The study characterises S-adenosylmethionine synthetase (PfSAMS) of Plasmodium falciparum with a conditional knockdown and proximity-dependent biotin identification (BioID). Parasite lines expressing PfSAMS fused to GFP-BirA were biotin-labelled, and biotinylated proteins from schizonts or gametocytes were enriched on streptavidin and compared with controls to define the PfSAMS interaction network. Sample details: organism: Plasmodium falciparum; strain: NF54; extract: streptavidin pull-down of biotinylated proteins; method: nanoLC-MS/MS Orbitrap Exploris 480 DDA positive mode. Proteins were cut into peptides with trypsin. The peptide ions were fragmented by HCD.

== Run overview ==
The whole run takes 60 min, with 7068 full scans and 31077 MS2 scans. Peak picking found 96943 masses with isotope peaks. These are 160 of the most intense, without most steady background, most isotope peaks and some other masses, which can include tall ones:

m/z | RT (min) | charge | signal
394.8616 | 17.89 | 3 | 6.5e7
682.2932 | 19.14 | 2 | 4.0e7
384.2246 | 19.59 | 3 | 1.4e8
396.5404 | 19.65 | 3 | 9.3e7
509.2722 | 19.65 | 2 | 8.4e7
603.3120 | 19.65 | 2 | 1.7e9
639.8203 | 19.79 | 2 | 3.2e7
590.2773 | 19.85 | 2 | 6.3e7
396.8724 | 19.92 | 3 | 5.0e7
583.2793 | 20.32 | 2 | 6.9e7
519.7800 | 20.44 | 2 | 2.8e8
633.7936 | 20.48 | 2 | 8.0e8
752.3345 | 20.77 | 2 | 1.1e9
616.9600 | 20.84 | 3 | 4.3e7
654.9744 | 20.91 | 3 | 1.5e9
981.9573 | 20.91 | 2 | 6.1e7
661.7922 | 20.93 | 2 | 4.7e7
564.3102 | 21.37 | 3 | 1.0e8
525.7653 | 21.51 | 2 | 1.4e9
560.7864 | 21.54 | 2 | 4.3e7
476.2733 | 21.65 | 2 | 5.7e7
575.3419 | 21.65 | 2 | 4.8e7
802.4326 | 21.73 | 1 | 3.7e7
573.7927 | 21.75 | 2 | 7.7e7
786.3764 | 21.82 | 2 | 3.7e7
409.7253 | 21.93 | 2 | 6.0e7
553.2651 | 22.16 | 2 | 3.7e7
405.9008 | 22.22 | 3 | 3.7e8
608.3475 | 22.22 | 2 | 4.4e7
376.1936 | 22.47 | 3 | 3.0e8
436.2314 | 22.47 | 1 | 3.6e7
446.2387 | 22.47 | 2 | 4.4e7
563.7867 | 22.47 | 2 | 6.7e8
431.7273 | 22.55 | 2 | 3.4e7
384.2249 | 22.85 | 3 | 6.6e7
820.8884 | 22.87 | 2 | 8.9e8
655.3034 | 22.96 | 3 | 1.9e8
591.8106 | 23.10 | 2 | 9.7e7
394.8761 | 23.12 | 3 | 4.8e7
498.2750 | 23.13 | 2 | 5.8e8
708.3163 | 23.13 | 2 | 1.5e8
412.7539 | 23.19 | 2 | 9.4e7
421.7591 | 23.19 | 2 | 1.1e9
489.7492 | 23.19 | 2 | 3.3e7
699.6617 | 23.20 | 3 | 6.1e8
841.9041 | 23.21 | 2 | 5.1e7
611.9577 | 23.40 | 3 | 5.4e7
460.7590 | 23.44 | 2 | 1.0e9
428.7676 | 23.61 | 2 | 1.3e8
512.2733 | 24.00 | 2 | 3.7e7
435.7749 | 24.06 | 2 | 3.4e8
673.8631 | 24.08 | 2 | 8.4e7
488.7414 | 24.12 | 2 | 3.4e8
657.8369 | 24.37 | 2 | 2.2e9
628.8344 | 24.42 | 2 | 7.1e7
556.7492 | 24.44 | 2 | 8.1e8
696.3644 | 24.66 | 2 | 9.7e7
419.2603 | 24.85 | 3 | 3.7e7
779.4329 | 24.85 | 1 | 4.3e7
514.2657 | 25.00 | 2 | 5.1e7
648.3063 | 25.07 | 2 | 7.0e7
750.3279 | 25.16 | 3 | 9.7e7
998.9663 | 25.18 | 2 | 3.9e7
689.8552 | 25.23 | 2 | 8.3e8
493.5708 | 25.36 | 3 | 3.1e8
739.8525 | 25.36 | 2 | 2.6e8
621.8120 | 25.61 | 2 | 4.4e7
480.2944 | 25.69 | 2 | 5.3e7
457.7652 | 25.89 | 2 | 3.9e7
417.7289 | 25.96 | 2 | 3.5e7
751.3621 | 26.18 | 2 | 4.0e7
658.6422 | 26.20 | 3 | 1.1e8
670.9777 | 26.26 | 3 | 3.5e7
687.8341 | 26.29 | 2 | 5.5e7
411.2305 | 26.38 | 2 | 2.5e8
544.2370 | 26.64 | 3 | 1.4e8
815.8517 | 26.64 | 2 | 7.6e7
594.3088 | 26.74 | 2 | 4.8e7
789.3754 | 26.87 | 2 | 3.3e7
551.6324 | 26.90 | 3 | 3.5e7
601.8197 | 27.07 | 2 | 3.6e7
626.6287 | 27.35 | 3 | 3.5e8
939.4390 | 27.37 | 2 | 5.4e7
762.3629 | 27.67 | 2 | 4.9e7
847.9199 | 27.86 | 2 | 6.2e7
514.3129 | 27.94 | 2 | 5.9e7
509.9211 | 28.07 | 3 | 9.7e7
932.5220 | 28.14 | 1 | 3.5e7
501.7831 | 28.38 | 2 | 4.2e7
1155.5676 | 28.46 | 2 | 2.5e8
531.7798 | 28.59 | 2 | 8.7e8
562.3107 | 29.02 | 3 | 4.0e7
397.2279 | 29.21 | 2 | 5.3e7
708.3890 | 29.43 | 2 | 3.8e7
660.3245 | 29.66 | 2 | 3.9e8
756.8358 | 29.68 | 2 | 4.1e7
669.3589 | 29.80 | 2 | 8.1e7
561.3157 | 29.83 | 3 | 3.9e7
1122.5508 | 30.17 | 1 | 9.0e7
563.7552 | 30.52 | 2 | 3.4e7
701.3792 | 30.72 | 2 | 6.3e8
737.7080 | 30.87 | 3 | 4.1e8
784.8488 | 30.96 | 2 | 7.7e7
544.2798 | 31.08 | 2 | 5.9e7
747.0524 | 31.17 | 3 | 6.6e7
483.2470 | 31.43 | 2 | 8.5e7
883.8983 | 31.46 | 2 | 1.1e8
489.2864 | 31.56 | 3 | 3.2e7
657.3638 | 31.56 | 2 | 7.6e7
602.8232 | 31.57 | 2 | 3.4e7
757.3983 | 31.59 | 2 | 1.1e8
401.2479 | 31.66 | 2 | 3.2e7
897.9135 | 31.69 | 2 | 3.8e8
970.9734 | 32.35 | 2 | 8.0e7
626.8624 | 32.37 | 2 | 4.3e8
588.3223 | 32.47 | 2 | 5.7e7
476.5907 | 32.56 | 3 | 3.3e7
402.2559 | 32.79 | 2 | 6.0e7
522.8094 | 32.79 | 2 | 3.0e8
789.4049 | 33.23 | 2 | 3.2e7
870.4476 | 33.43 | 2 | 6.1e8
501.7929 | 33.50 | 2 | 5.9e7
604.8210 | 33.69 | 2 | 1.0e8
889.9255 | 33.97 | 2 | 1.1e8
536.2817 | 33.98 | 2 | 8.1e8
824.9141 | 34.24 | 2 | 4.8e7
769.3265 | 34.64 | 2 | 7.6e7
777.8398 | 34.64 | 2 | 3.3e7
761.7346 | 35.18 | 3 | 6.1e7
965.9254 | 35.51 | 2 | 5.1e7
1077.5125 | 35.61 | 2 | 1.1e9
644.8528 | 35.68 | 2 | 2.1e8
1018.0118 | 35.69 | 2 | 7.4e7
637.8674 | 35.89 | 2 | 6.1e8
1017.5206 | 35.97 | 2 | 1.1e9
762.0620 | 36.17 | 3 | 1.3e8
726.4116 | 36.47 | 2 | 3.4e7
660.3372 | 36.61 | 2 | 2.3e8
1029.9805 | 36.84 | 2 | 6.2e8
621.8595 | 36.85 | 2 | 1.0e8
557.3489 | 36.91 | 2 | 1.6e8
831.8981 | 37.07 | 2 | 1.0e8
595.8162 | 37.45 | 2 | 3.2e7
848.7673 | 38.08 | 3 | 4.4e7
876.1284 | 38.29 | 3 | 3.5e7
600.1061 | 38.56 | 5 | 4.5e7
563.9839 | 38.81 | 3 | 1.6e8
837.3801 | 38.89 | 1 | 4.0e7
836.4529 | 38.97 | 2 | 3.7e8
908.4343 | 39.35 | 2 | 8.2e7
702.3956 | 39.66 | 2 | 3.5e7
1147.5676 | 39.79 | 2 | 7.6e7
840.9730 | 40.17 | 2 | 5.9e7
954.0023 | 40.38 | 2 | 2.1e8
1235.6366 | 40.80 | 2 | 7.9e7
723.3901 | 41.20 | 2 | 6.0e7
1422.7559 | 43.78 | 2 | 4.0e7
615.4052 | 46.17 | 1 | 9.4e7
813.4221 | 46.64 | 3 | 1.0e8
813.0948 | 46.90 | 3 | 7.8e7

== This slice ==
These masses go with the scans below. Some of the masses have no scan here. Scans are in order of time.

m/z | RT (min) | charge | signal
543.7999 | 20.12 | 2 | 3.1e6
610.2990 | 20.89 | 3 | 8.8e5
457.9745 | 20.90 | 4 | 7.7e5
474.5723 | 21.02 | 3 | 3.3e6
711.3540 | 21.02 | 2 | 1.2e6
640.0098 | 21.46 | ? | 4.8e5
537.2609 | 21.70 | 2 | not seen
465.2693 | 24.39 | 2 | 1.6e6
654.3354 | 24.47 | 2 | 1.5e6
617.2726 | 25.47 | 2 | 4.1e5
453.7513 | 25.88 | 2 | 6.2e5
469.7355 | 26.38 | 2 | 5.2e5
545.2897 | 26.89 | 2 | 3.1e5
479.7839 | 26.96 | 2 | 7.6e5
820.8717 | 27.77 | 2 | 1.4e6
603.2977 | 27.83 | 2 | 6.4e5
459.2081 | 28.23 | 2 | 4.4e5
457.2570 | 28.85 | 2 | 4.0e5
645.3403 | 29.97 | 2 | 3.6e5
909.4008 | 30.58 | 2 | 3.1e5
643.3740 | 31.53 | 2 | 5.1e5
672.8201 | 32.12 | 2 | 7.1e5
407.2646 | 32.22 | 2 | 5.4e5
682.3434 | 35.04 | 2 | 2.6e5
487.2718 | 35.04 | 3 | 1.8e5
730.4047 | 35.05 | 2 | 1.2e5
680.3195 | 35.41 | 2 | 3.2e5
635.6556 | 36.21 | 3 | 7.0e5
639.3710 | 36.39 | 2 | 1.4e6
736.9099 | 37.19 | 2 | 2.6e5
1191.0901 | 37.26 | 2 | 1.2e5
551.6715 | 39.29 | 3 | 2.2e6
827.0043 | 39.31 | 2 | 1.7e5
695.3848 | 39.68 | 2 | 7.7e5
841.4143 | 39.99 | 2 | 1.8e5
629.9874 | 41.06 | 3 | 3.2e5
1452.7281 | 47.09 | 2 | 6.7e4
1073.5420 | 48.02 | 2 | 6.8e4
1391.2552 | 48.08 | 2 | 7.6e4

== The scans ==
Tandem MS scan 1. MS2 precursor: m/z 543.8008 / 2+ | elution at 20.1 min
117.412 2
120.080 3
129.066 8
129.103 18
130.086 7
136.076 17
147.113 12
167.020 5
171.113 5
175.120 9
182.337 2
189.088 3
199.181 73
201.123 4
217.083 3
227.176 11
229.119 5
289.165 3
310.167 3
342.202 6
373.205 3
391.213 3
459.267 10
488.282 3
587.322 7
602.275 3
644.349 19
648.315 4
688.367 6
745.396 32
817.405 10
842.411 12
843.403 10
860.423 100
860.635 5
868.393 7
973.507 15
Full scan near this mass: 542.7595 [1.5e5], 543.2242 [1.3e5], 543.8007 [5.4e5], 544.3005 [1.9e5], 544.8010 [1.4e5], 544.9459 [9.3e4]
Suggested sequence: LIDTGQGLNR
Match probability: 99%
Could also be: -
Peaks accounted for:
175.12	y1 +R
289.17	y2 +N
459.27	y4 +GL
587.32	y5 +Q
644.35	y6 +G
745.40	y7 +T
373.21	y7²⁺
860.42	y8 +D
973.51	y9 +I
227.18	b2 +LI
342.20	b3 +D
842.41	y8-H2O
843.40	y8-NH3
199.18	a2
171.11	internal-GL
189.09	internal-DT-CO
201.12	internal-ID-CO
217.08	internal-DT
229.12	internal-ID

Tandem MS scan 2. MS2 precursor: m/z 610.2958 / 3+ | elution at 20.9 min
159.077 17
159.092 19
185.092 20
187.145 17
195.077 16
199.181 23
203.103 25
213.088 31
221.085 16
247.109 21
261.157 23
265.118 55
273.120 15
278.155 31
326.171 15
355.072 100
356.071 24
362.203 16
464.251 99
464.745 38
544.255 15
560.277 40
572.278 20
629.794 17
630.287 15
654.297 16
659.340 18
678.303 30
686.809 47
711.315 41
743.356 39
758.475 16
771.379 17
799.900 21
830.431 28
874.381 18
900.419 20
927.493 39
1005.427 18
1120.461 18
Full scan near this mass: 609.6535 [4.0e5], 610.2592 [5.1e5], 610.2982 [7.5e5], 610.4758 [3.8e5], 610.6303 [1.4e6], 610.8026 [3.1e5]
Suggested sequence: ETLLNDDKENLHEMK
Match probability: 99%
Could also be: -
Peaks accounted for:
278.16	y2 +MK
544.26	y4 +HE
771.38	y6 +NL
900.42	y7 +E
572.28	y9²⁺ +DK
629.79	y10²⁺ +D
686.81	y11²⁺ +N
743.36	y12²⁺ +L
799.90	y13²⁺ +L
678.30	y11-NH3²⁺
213.09	b2-H2O
326.17	b3-H2O
203.10	a2

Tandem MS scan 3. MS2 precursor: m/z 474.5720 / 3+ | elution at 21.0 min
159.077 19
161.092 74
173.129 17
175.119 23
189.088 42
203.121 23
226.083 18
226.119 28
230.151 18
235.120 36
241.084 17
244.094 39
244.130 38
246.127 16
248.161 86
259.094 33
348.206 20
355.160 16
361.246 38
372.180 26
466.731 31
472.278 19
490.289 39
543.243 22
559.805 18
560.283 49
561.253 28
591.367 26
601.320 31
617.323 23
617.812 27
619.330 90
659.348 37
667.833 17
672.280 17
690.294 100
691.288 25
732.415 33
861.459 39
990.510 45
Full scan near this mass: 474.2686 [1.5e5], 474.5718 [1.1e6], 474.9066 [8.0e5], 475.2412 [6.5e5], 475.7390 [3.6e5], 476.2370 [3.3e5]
Suggested sequence: STDKEEIEELTK
Match probability: 99%
Could also be: -
Peaks accounted for:
248.16	y2 +TK
361.25	y3 +L
490.29	y4 +E
619.33	y5 +E
732.42	y6 +I
861.46	y7 +E
990.51	y8 +E
559.81	y9²⁺ +K
617.32	y10²⁺ +D
667.83	y11²⁺ +T
189.09	b2 +ST
561.25	b5 +DKE
690.29	b6 +E
230.15	y2-H2O
472.28	y4-H2O
601.32	y5-H2O
543.24	b5-H2O
672.28	b6-H2O
161.09	a2
241.08	internal-EE-H2O
244.13	internal-DK
259.09	internal-EE
372.18	internal-EEI

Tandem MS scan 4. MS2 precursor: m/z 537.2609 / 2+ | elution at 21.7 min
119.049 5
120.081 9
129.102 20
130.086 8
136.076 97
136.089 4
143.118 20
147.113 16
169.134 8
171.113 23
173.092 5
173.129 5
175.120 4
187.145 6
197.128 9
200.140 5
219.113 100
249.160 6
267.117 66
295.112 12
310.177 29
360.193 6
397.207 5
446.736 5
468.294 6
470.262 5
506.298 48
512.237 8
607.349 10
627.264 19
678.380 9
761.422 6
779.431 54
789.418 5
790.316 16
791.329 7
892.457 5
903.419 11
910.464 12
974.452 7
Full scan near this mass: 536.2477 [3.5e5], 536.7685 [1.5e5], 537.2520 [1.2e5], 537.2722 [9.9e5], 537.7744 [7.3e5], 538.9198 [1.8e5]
Suggested sequence: VALYN[Deamidated]DSYK
Match probability: 99%
Could also be: -
Peaks accounted for:
147.11	y1 +K
310.18	y2 +Y
397.21	y3 +S
512.24	y4 +D
627.26	y5 +N[Deamidated]
903.42	y7 +LY
974.45	y8 +A
171.11	b2 +VA
129.10	y1-H2O
130.09	y1-NH3
143.12	a2
136.08	Imm-Y

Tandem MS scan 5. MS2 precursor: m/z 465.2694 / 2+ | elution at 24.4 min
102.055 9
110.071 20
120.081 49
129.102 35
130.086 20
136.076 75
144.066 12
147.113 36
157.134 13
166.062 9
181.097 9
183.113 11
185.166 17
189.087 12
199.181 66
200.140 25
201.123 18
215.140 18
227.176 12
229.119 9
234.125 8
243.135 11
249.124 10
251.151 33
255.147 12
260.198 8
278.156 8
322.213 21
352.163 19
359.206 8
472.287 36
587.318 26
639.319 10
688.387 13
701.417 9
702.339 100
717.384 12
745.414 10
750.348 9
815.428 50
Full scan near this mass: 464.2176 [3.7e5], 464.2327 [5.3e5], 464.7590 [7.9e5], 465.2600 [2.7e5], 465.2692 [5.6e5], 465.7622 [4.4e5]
Suggested sequence: unassigned
Some peaks fit a peptide that may have been co-isolated: ILDDLSPR/2 at m/z 464.76, with b2 227.18, y3 359.21, y4 472.29, y5 587.32, y6 702.34, y7 815.43

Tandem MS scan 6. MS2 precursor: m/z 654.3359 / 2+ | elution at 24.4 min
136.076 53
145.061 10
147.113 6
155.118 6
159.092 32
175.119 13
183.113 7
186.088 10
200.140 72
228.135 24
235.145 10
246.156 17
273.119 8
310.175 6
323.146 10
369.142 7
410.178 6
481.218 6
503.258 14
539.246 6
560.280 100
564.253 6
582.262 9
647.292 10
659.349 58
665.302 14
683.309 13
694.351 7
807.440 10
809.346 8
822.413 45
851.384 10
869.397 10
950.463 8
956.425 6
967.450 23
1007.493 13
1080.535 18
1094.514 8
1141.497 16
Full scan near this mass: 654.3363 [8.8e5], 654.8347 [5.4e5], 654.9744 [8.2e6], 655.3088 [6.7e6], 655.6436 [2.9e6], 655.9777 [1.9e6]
Suggested sequence: NIISNNINDYK
Match probability: 99%
Could also be: -
Peaks accounted for:
147.11	y1 +K
310.18	y2 +Y
539.25	y4 +ND
967.45	y8
1080.54	y9 +I
228.14	b2 +NI
200.14	a2
136.08	Imm-Y
Probable co-eluting peptide: NAHSATTWSGQYVGGAEAR/3 at m/z 654.98, with y1 175.12, b2 186.09, y2 246.16, b3 323.15, b4 410.18, b5 481.22, y5 503.26, y6 560.28, b6 582.26, y7 659.35, b7 683.31, y8 822.41, b8 869.40, b9 956.43, y10 1007.49

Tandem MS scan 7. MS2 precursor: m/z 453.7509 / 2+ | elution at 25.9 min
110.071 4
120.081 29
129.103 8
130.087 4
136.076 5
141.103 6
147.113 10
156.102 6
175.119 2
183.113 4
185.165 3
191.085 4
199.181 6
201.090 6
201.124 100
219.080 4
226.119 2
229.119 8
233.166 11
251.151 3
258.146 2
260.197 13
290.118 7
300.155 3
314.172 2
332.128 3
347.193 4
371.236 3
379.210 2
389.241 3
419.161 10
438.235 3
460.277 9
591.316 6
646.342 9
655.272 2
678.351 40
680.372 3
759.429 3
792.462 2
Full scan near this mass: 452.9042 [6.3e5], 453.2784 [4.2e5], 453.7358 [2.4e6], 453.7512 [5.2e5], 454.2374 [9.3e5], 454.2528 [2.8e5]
Suggested sequence: FLDAIAEK
Match probability: 90%
Could also be: -
Peaks accounted for:
147.11	y1 +K
347.19	y3 +AE
460.28	y4 +I
646.34	y6 +DA
759.43	y7 +L
129.10	y1-H2O
130.09	y1-NH3
258.15	y2-H2O
233.17	a2
300.16	internal-LDA
314.17	internal-IAE
120.08	Imm-F

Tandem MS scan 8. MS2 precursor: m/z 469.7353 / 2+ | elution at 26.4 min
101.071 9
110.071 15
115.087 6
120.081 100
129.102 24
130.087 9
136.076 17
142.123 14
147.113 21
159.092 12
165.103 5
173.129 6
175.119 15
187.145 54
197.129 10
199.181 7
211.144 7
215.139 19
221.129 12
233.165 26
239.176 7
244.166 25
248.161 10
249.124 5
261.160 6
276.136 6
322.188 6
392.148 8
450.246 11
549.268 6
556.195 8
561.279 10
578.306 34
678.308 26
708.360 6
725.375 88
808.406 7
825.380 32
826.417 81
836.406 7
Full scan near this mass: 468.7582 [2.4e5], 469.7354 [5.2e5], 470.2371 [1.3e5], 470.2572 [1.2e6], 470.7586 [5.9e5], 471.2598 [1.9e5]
Suggested sequence: IFEDWTK
Match probability: 99%
Could also be: -
Peaks accounted for:
147.11	y1 +K
248.16	y2 +T
549.27	y4 +DW
678.31	y5 +E
825.38	y6 +F
261.16	b2 +IF
129.10	y1-H2O
130.09	y1-NH3
233.17	a2
392.15	internal-FED
120.08	Imm-F
159.09	Imm-W

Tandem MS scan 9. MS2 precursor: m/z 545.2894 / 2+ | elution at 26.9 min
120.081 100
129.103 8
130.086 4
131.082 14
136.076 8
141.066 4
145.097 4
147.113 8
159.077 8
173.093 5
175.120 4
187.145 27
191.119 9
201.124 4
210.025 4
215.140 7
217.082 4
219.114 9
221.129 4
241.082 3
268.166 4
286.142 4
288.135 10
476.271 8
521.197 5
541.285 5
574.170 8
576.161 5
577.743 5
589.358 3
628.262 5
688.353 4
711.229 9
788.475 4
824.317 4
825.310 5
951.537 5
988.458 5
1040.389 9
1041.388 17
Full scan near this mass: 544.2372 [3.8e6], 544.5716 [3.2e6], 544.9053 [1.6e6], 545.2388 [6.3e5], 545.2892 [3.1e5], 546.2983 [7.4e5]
Suggested sequence: EEELISLEK
Match probability: 90%
Could also be: -
Peaks accounted for:
147.11	y1 +K
476.27	y4 +SLE
589.36	y5 +I
129.10	y1-H2O
130.09	y1-NH3
241.08	b2-H2O

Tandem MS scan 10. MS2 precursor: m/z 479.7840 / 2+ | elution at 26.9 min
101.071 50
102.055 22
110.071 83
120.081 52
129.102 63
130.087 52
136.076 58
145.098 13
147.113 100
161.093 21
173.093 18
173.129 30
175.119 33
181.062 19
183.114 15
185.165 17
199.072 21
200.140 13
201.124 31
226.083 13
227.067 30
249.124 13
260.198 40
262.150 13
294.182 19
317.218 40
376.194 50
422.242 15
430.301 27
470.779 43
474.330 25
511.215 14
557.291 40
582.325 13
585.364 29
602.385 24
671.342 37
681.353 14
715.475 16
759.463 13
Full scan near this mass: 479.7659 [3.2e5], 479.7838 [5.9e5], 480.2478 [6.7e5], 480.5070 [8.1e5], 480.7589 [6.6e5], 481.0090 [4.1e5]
Suggested sequence: QDIQTLLK
Match probability: 99%
Could also be: -
Peaks accounted for:
147.11	y1 +K
260.20	y2 +L
474.33	y4 +TL
602.39	y5 +Q
715.48	y6 +I
129.10	y1-H2O
130.09	y1-NH3
585.36	y5-NH3
226.08	b2-H2O
227.07	b2-NH3
681.35	b6-H2O
101.07	a1
470.78	parent-H2O²⁺

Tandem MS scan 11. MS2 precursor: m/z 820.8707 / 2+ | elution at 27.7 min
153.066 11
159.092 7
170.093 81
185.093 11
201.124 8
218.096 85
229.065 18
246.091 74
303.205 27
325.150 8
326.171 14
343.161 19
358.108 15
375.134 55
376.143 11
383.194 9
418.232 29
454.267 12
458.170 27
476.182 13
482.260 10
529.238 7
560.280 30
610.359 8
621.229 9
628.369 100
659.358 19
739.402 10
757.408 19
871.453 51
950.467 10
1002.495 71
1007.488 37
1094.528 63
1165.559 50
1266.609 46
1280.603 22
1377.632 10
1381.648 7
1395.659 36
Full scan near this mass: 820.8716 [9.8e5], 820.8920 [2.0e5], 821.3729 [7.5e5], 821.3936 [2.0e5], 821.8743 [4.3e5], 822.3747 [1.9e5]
Suggested sequence: NMETYMNEPIDGVK
Match probability: 99%
Could also be: -
Peaks accounted for:
303.21	y3 +GVK
418.23	y4 +D
628.37	y6 +PI
757.41	y7 +E
871.45	y8 +N
1002.50	y9 +M
1165.56	y10 +Y
1266.61	y11 +T
1395.66	y12 +E
246.09	b2 +NM
375.13	b3 +E
476.18	b4 +T
610.36	y6-H2O
739.40	y7-H2O
1377.63	y12-H2O
229.07	b2-NH3
358.11	b3-NH3
458.17	b4-H2O
218.10	a2
326.17	internal-PID
383.19	internal-PIDG
482.26	internal-PIDGV

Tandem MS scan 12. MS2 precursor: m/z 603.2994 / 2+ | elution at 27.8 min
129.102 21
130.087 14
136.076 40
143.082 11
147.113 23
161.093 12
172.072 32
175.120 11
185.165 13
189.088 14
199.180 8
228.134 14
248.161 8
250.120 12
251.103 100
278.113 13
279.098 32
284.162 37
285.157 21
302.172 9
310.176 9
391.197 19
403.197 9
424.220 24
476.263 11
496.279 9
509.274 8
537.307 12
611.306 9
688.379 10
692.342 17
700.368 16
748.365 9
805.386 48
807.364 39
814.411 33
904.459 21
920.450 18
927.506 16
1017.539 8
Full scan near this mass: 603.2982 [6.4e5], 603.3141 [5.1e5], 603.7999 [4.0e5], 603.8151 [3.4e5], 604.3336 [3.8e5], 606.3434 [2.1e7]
Suggested sequence: DYINYINYK
Match probability: 99%
Could also be: -
Peaks accounted for:
147.11	y1 +K
310.18	y2 +Y
424.22	y3 +N
537.31	y4 +I
700.37	y5 +Y
814.41	y6 +N
279.10	b2 +DY
129.10	y1-H2O
130.09	y1-NH3
251.10	a2
228.13	internal-IN
250.12	internal-NY-CO
278.11	internal-NY
391.20	internal-YIN
136.08	Imm-Y
Probable co-eluting peptide: GNLIDSEGFPR/2 at m/z 602.80, with b2 172.07, y1 175.12, b3 285.16, y4 476.26, y6 692.34, y7 807.36, y8 920.45

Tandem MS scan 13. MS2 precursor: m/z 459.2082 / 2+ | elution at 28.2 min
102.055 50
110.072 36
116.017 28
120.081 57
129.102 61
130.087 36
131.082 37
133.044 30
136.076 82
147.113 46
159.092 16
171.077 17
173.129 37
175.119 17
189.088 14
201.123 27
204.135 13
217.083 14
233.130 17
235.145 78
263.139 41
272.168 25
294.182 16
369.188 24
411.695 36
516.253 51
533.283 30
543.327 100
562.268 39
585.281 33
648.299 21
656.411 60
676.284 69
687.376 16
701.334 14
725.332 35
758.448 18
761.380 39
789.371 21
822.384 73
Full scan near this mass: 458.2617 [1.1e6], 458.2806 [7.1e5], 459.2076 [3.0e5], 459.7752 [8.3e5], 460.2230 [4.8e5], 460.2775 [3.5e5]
Suggested sequence: TDMEFFK
Match probability: 90%
Could also be: -
Peaks accounted for:
147.11	y1 +K
294.18	y2 +F
701.33	y5 +MEF
217.08	b2 +TD
129.10	y1-H2O
130.09	y1-NH3
189.09	a2
102.06	Imm-E
120.08	Imm-F

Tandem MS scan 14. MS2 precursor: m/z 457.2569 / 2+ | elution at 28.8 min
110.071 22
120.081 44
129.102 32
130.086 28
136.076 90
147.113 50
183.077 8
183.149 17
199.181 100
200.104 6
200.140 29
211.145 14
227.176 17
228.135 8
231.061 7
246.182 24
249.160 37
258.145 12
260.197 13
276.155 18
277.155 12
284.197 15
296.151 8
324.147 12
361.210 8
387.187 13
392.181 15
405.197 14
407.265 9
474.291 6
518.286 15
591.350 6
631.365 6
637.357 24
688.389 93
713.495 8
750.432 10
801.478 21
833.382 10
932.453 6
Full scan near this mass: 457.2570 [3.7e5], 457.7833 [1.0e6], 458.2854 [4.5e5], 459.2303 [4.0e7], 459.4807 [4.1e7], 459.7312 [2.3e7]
Suggested sequence: YIYLDVK
Match probability: 99%
Could also be: -
Peaks accounted for:
147.11	y1 +K
246.18	y2 +V
361.21	y3 +D
474.29	y4 +L
637.36	y5 +Y
750.43	y6 +I
277.16	b2 +YI
129.10	y1-H2O
130.09	y1-NH3
249.16	a2
392.18	internal-YLD
136.08	Imm-Y
Probable co-eluting peptide: LIGLIEEK/2 at m/z 457.78, with b2 227.18, y2 276.16, b3 284.20, y3 405.20, y4 518.29, y5 631.37, y6 688.39, y7 801.48

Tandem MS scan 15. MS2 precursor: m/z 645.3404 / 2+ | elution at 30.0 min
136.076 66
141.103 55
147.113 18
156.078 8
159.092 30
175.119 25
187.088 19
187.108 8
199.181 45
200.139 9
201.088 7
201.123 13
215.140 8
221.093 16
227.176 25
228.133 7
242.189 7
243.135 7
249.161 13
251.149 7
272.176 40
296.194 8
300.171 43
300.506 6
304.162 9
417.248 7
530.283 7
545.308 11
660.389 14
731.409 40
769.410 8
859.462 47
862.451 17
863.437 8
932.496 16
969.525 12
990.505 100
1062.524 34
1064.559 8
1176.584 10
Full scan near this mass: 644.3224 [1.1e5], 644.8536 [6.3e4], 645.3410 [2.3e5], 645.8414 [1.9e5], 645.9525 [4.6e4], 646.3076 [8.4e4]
Suggested sequence: IWMQSVQLER
Match probability: 99%
Could also be: -
Peaks accounted for:
175.12	y1 +R
304.16	y2 +E
417.25	y3 +L
545.31	y4 +Q
731.41	y6 +SV
859.46	y7 +Q
990.51	y8 +M
1176.58	y9 +W
300.17	b2 +IW
272.18	a2
187.11	internal-SV
200.14	internal-VQ-CO
215.14	internal-LE-CO
228.13	internal-VQ
243.14	internal-LE
159.09	Imm-W

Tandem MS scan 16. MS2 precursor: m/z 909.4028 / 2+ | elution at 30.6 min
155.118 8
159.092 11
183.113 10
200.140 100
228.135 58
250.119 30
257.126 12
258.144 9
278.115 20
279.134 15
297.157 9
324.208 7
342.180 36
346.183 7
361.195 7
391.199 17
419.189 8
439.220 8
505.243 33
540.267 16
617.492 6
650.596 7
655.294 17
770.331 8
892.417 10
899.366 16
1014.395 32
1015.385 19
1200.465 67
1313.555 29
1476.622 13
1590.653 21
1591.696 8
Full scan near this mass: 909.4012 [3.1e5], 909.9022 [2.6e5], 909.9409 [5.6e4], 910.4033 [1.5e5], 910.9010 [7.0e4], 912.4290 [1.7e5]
Suggested sequence: NINYIWDEDDTYEK
Match probability: 99%
Could also be: -
Peaks accounted for:
439.22	y3 +YEK
540.27	y4 +T
655.29	y5 +D
770.33	y6 +D
899.37	y7 +E
1014.40	y8 +D
1200.47	y9 +W
1313.56	y10 +I
1476.62	y11 +Y
1590.65	y12 +N
228.14	b2 +NI
342.18	b3 +N
505.24	b4 +Y
258.14	y2-H2O
200.14	a2
250.12	internal-NY-CO
278.12	internal-NY
391.20	internal-INY
159.09	Imm-W

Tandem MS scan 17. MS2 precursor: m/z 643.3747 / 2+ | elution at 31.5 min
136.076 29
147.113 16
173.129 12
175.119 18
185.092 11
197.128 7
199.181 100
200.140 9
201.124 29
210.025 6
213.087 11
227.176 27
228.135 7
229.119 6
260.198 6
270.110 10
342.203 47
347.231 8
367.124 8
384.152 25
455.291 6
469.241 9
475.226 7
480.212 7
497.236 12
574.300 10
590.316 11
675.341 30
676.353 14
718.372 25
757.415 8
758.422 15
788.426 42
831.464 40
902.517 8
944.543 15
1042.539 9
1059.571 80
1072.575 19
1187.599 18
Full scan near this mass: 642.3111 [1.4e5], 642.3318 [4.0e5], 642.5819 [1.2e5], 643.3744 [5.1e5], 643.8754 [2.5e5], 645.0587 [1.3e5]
Suggested sequence: LIDIIQNESLK
Match probability: 99%
Could also be: -
Peaks accounted for:
147.11	y1 +K
260.20	y2 +L
347.23	y3 +S
590.32	y5 +NE
718.37	y6 +Q
831.46	y7 +I
944.54	y8 +I
1059.57	y9 +D
227.18	b2 +LI
342.20	b3 +D
455.29	b4 +I
1042.54	y9-NH3
199.18	a2
173.13	internal-SL-CO
201.12	internal-SL
229.12	internal-ID

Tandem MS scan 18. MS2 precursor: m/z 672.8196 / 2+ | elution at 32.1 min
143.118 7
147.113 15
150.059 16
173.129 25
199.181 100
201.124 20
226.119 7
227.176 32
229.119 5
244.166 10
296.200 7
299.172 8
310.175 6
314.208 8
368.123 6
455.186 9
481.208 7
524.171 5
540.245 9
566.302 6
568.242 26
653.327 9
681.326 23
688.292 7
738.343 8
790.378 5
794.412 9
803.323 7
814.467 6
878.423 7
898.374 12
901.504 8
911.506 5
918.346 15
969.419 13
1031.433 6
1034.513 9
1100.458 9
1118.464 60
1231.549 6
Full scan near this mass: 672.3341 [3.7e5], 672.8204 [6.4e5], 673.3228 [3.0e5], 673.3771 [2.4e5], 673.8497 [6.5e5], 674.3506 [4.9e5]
Suggested sequence: LLSIDDHIGC[Carbamidomethyl]AM
Match probability: 99%
Could also be: -
Peaks accounted for:
150.06	y1 +M
688.29	y6
803.32	y7 +D
918.35	y8 +D
1031.43	y9 +I
1118.46	y10 +S
1231.55	y11 +L
227.18	b2 +LL
314.21	b3 +S
794.41	b7
1100.46	y10-H2O
296.20	b3-H2O
199.18	a2
173.13	internal-LS-CO
201.12	internal-LS
229.12	internal-ID
368.12	internal-DDH
481.21	internal-IDDH

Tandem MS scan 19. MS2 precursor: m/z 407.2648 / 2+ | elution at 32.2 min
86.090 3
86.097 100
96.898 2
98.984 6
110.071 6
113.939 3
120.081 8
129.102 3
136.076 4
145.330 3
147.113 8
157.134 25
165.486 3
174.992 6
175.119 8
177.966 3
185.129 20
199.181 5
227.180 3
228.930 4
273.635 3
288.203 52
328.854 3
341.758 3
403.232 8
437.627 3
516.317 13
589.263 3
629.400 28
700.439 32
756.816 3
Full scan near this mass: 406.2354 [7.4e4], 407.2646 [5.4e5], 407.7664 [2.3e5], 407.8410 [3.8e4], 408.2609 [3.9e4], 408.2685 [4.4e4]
Suggested sequence: IAILDIR
Match probability: 99%
Could also be: -
Peaks accounted for:
175.12	y1 +R
288.20	y2 +I
403.23	y3 +D
516.32	y4 +L
629.40	y5 +I
700.44	y6 +A
185.13	b2 +IA
157.13	a2
86.10	Imm-L/I

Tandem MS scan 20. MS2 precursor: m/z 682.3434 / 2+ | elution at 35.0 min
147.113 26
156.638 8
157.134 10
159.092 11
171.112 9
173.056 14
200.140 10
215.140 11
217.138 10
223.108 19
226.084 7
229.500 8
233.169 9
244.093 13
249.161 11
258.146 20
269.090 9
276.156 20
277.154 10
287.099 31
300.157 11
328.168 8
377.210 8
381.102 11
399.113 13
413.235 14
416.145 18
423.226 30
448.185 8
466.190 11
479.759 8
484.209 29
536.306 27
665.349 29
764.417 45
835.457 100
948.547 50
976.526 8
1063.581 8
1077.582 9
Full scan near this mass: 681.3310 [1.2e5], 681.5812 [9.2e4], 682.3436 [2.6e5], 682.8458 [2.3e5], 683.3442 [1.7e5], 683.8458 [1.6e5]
Suggested sequence: DGNELAVELFEK
Match probability: 99%
Could also be: -
Peaks accounted for:
147.11	y1 +K
276.16	y2 +E
423.23	y3 +F
536.31	y4 +L
665.35	y5 +E
764.42	y6 +V
835.46	y7 +A
948.55	y8 +L
1077.58	y9 +E
173.06	b2 +DG
287.10	b3 +N
416.15	b4 +E
258.15	y2-H2O
269.09	b3-H2O
399.11	b4-NH3
171.11	internal-AV
226.08	internal-NE-H2O
244.09	internal-NE
300.16	internal-AVE

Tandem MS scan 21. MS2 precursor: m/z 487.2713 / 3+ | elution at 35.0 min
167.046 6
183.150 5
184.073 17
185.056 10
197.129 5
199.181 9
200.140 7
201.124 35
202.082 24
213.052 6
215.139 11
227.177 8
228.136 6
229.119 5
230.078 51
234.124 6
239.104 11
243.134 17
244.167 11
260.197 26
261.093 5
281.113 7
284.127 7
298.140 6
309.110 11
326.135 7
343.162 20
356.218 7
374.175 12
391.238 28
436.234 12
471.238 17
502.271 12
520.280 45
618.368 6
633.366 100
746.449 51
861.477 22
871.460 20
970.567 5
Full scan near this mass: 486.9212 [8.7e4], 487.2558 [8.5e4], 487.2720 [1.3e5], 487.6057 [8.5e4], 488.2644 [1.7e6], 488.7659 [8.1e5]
Suggested sequence: DINFPLYVHTLK
Match probability: 90%
Could also be: -
Peaks accounted for:
260.20	y2 +LK
970.57	y8
229.12	b2 +DI
343.16	b3 +N
326.14	b3-NH3
201.12	a2
Probable co-eluting peptide: NDLLEMLK/2 at m/z 488.26, with b2 230.08, y3 391.24, y4 520.28, y5 633.37, y6 746.45, y7 861.48

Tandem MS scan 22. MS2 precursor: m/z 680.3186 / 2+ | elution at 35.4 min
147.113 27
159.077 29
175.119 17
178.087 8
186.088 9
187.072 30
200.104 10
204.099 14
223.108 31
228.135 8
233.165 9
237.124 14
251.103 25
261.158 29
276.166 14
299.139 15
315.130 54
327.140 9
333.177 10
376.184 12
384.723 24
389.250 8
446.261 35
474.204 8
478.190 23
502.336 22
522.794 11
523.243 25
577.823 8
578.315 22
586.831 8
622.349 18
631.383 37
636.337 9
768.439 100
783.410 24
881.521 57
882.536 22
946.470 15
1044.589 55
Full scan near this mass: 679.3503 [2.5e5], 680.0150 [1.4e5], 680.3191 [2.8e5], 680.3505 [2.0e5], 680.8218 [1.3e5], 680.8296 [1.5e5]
Suggested sequence: YSYYFIFDNK
Match probability: 99%
Could also be: -
Peaks accounted for:
147.11	y1 +K
261.16	y2 +N
376.18	y3 +D
636.34	y5 +IF
783.41	y6 +F
946.47	y7 +Y
251.10	b2 +YS
223.11	a2
474.20	internal-YYF

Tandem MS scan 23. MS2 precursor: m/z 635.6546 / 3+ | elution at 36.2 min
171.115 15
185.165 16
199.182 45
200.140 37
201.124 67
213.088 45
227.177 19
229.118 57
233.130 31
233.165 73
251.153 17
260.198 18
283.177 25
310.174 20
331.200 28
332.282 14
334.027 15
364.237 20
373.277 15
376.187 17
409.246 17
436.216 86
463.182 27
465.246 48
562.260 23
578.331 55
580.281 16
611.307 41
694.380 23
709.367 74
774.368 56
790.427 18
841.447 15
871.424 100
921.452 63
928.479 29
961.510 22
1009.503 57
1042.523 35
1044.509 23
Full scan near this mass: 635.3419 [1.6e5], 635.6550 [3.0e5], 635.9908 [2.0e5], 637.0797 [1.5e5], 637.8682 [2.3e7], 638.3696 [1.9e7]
Suggested sequence: VDIHLMPDLPYSDVYK
Match probability: 99%
Could also be: -
Peaks accounted for:
310.17	y2 +YK
409.25	y3 +V
611.31	y5 +SD
774.37	y6 +Y
871.42	y7 +P
436.22	y7²⁺
465.25	b4
233.13	b4²⁺
578.33	b5 +L
709.37	b6 +M
921.45	b8 +PD
201.12	internal-DI-CO
213.09	internal-PD
229.12	internal-DI
251.15	internal-IH
364.24	internal-IHL
463.18	internal-PYSD

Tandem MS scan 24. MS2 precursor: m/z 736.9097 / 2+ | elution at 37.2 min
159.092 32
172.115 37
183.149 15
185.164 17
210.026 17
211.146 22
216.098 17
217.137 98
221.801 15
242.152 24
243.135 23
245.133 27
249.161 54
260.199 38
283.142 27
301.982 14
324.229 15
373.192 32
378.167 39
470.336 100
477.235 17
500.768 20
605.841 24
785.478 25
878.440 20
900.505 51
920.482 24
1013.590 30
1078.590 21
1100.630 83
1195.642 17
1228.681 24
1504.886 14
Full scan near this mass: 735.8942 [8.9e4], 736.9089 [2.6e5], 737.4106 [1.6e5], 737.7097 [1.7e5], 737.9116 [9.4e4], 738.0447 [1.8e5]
Suggested sequence: MLQSLDDSLPLIK
Match probability: 99%
Could also be: -
Peaks accounted for:
260.20	y2 +IK
470.34	y4 +PL
785.48	y7 +DSL
900.51	y8 +D
1013.59	y9 +L
1100.63	y10 +S
1228.68	y11 +Q
245.13	b2 +ML
373.19	b3 +Q
605.84	y11-H2O²⁺
217.14	a2
183.15	internal-LP-CO
211.15	internal-LP
216.10	internal-QS
242.15	internal-LQ
324.23	internal-LPL

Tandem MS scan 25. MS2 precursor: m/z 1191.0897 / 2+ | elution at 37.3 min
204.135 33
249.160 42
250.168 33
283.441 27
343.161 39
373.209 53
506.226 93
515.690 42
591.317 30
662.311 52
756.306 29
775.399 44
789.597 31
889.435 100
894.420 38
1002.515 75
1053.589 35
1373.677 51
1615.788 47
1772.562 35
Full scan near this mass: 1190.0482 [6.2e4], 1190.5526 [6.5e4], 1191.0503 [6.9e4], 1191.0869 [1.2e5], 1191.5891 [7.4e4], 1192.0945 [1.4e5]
Suggested sequence: YLNDLFNQEEIININNTEGK
Match probability: 90%
Could also be: -
Peaks accounted for:
204.14	y2 +GK
662.31	y6
775.40	y7 +I
889.44	y8 +N
1002.52	y9 +I
1373.68	y12 +EEI
1615.79	y14 +NQ
506.23	b4
249.16	a2
343.16	internal-LND

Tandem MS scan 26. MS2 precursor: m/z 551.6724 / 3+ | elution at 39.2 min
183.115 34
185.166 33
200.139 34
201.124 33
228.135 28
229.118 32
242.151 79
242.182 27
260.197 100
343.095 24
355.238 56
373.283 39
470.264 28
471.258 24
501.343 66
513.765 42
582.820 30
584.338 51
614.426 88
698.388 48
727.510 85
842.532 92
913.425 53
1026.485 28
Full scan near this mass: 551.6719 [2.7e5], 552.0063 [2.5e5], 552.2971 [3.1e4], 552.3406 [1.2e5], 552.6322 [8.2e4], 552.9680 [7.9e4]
Suggested sequence: IKDNLNLDLIQIIK
Match probability: 99%
Could also be: -
Peaks accounted for:
260.20	y2 +IK
373.28	y3 +I
501.34	y4 +Q
614.43	y5 +I
727.51	y6 +L
842.53	y7 +D
242.18	b2 +IK
471.26	b4 +DN
584.34	b5 +L
698.39	b6 +N
200.14	internal-NL-CO
201.12	internal-LD-CO
228.14	internal-NL
229.12	internal-LD
242.15	internal-IQ
470.26	internal-DLIQ

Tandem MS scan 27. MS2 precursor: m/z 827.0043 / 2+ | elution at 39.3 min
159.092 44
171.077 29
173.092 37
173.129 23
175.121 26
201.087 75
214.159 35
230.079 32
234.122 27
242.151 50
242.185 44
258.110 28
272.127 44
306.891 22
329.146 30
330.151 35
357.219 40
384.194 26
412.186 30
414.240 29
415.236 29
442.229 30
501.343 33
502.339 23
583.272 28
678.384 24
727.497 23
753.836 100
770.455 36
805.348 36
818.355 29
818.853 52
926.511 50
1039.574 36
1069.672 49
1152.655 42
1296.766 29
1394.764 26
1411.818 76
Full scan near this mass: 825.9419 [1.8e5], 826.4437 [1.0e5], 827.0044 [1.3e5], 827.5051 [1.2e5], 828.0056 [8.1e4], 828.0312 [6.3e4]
The same neutral mass as scan 26, in a different charge state and at about the same time. Shared peaks include scan 26's b2, y4 and y6.
Suggested sequence: IKDNLNLDLIQIIK
Match probability: 99%
Could also be: -
Peaks accounted for:
501.34	y4
727.50	y6 +LI
1069.67	y9 +NLD
1296.77	y11 +NL
1411.82	y12 +D
770.46	y13²⁺ +K
242.19	b2 +IK
357.22	b3 +D
926.51	b8
1039.57	b9 +L
1152.66	b10 +I
1394.76	y12-NH3

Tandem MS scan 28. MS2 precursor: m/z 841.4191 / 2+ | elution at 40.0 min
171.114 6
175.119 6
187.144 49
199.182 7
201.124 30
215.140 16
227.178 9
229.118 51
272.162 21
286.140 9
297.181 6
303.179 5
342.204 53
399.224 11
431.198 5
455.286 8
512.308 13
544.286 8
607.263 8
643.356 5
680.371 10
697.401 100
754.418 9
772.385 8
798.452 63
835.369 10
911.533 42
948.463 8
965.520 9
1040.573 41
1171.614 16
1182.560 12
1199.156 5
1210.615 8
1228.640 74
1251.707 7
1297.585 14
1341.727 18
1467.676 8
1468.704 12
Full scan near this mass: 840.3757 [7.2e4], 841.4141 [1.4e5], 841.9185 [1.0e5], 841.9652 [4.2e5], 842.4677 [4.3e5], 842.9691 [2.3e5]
Suggested sequence: TLGIDSFLDIEDDTK
Match probability: 99%
Could also be: -
Peaks accounted for:
607.26	y5
835.37	y7 +DI
948.46	y8 +L
1182.56	y10 +SF
1297.59	y11 +D
1467.68	y13 +GI
215.14	b2 +TL
272.16	b3 +G
187.14	a2

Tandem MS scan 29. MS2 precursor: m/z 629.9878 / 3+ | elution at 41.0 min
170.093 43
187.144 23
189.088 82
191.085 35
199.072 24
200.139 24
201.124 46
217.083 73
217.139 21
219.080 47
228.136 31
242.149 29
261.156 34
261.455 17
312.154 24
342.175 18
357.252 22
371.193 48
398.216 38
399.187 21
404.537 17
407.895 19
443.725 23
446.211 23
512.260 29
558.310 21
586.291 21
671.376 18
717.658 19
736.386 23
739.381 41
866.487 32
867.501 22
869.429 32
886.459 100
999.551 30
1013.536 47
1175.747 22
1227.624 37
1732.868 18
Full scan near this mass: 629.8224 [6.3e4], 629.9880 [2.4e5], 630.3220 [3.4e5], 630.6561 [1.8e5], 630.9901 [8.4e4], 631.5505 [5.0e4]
Suggested sequence: DTLSMLNNIFNINHNK
Match probability: 99%
Could also be: -
Peaks accounted for:
261.16	y2 +NK
398.22	y3 +H
512.26	y4 +N
739.38	y6 +NI
886.46	y7 +F
443.73	y7²⁺
999.55	y8 +I
1227.62	y10 +NN
736.39	y12²⁺ +ML
217.08	b2 +DT
869.43	y7-NH3
199.07	b2-H2O
312.15	b3-H2O
399.19	b4-H2O
189.09	a2
191.09	internal-SM-CO
200.14	internal-LN-CO
201.12	internal-LS
219.08	internal-SM
228.14	internal-LN
342.18	internal-LNN
446.21	internal-SMLN

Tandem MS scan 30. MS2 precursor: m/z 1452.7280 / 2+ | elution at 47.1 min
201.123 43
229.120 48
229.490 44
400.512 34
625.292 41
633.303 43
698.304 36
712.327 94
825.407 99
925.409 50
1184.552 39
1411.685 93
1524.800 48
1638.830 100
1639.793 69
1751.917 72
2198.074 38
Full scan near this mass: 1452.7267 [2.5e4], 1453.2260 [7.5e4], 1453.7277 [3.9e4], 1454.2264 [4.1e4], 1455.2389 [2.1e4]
Suggested sequence: DIINPNDEELLNINIDMILSSNYNK
Match probability: 90%
Could also be: -
Peaks accounted for:
625.29	y5
712.33	y6 +S
825.41	y7 +L
1184.55	y10 +DMI
1411.69	y12 +NI
1524.80	y13 +I
1638.83	y14 +N
1751.92	y15 +L
229.12	b2 +DI
201.12	a2
698.30	internal-PNDEEL

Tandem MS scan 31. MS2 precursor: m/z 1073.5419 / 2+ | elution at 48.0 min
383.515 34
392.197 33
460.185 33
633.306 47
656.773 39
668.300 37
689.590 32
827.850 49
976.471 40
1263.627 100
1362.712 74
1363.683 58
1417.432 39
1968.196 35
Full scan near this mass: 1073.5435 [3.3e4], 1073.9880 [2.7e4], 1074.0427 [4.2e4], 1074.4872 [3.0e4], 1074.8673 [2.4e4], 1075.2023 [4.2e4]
Suggested sequence: VDLNENVVSSILDNIENMK
Match probability: 60%
Could also be: another sequence or form (confidence 40%)
Peaks accounted for:
392.20	y3 +NMK
976.47	y8
1263.63	y11 +SSI
1362.71	y12 +V
668.30	b6-NH3

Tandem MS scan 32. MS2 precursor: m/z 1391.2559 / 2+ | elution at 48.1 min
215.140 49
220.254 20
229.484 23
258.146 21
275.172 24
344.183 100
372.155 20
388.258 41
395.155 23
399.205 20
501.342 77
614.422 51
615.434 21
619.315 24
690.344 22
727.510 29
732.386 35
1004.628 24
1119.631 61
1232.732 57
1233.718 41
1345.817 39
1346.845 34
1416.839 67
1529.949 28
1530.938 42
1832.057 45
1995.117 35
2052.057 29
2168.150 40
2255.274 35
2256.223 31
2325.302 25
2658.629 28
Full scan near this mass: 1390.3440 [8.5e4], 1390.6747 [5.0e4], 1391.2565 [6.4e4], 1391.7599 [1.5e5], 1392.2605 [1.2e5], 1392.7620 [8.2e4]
Suggested sequence: TLEIASN[Deamidated]GYSSQIAIIDNYIILLQK
Match probability: 85%
Could also be: another sequence or form (confidence 15%)
Peaks accounted for:
275.17	y2 +QK
388.26	y3 +L
501.34	y4 +L
614.42	y5 +I
727.51	y6 +I
1004.63	y8 +NY
1119.63	y9 +D
1232.73	y10 +I
1345.82	y11 +I
1416.84	y12 +A
1529.95	y13 +I
1832.06	y16 +SSQ
1995.12	y17 +Y
215.14	b2 +TL
344.18	b3 +E
258.15	y2-NH3

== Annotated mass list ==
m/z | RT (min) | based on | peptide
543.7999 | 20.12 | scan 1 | LIDTGQGLNR
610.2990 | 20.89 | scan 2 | ETLLNDDKENLHEMK
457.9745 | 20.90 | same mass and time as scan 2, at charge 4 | ETLLNDDKENLHEMK
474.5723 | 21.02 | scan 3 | STDKEEIEELTK
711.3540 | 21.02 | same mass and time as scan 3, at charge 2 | STDKEEIEELTK
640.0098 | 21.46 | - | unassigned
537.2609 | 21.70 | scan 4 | VALYN[Deamidated]DSYK
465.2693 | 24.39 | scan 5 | unassigned
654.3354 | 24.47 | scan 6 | NIISNNINDYK
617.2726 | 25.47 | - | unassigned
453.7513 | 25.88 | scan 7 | FLDAIAEK
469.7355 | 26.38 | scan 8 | IFEDWTK
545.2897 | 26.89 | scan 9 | EEELISLEK
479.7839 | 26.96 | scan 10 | QDIQTLLK
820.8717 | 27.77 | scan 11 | NMETYMNEPIDGVK
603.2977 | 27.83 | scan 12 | DYINYINYK
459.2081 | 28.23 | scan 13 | TDMEFFK
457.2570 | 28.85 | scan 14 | YIYLDVK
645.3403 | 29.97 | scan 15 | IWMQSVQLER
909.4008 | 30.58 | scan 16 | NINYIWDEDDTYEK
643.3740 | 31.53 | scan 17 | LIDIIQNESLK
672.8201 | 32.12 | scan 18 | LLSIDDHIGC[Carbamidomethyl]AM
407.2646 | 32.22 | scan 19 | IAILDIR
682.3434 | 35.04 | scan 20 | DGNELAVELFEK
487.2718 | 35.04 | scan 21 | DINFPLYVHTLK
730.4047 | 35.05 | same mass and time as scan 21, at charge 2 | DINFPLYVHTLK
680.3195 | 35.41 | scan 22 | YSYYFIFDNK
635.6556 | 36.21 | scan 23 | VDIHLMPDLPYSDVYK
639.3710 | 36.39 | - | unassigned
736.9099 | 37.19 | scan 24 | MLQSLDDSLPLIK
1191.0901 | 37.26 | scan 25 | YLNDLFNQEEIININNTEGK
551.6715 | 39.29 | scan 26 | IKDNLNLDLIQIIK
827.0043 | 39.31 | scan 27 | IKDNLNLDLIQIIK
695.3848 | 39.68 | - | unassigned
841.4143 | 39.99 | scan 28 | TLGIDSFLDIEDDTK
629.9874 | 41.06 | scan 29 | DTLSMLNNIFNINHNK
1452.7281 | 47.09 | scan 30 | DIINPNDEELLNINIDMILSSNYNK
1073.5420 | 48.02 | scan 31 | VDLNENVVSSILDNIENMK (uncertain)
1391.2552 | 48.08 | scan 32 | TLEIASN[Deamidated]GYSSQIAIIDNYIILLQK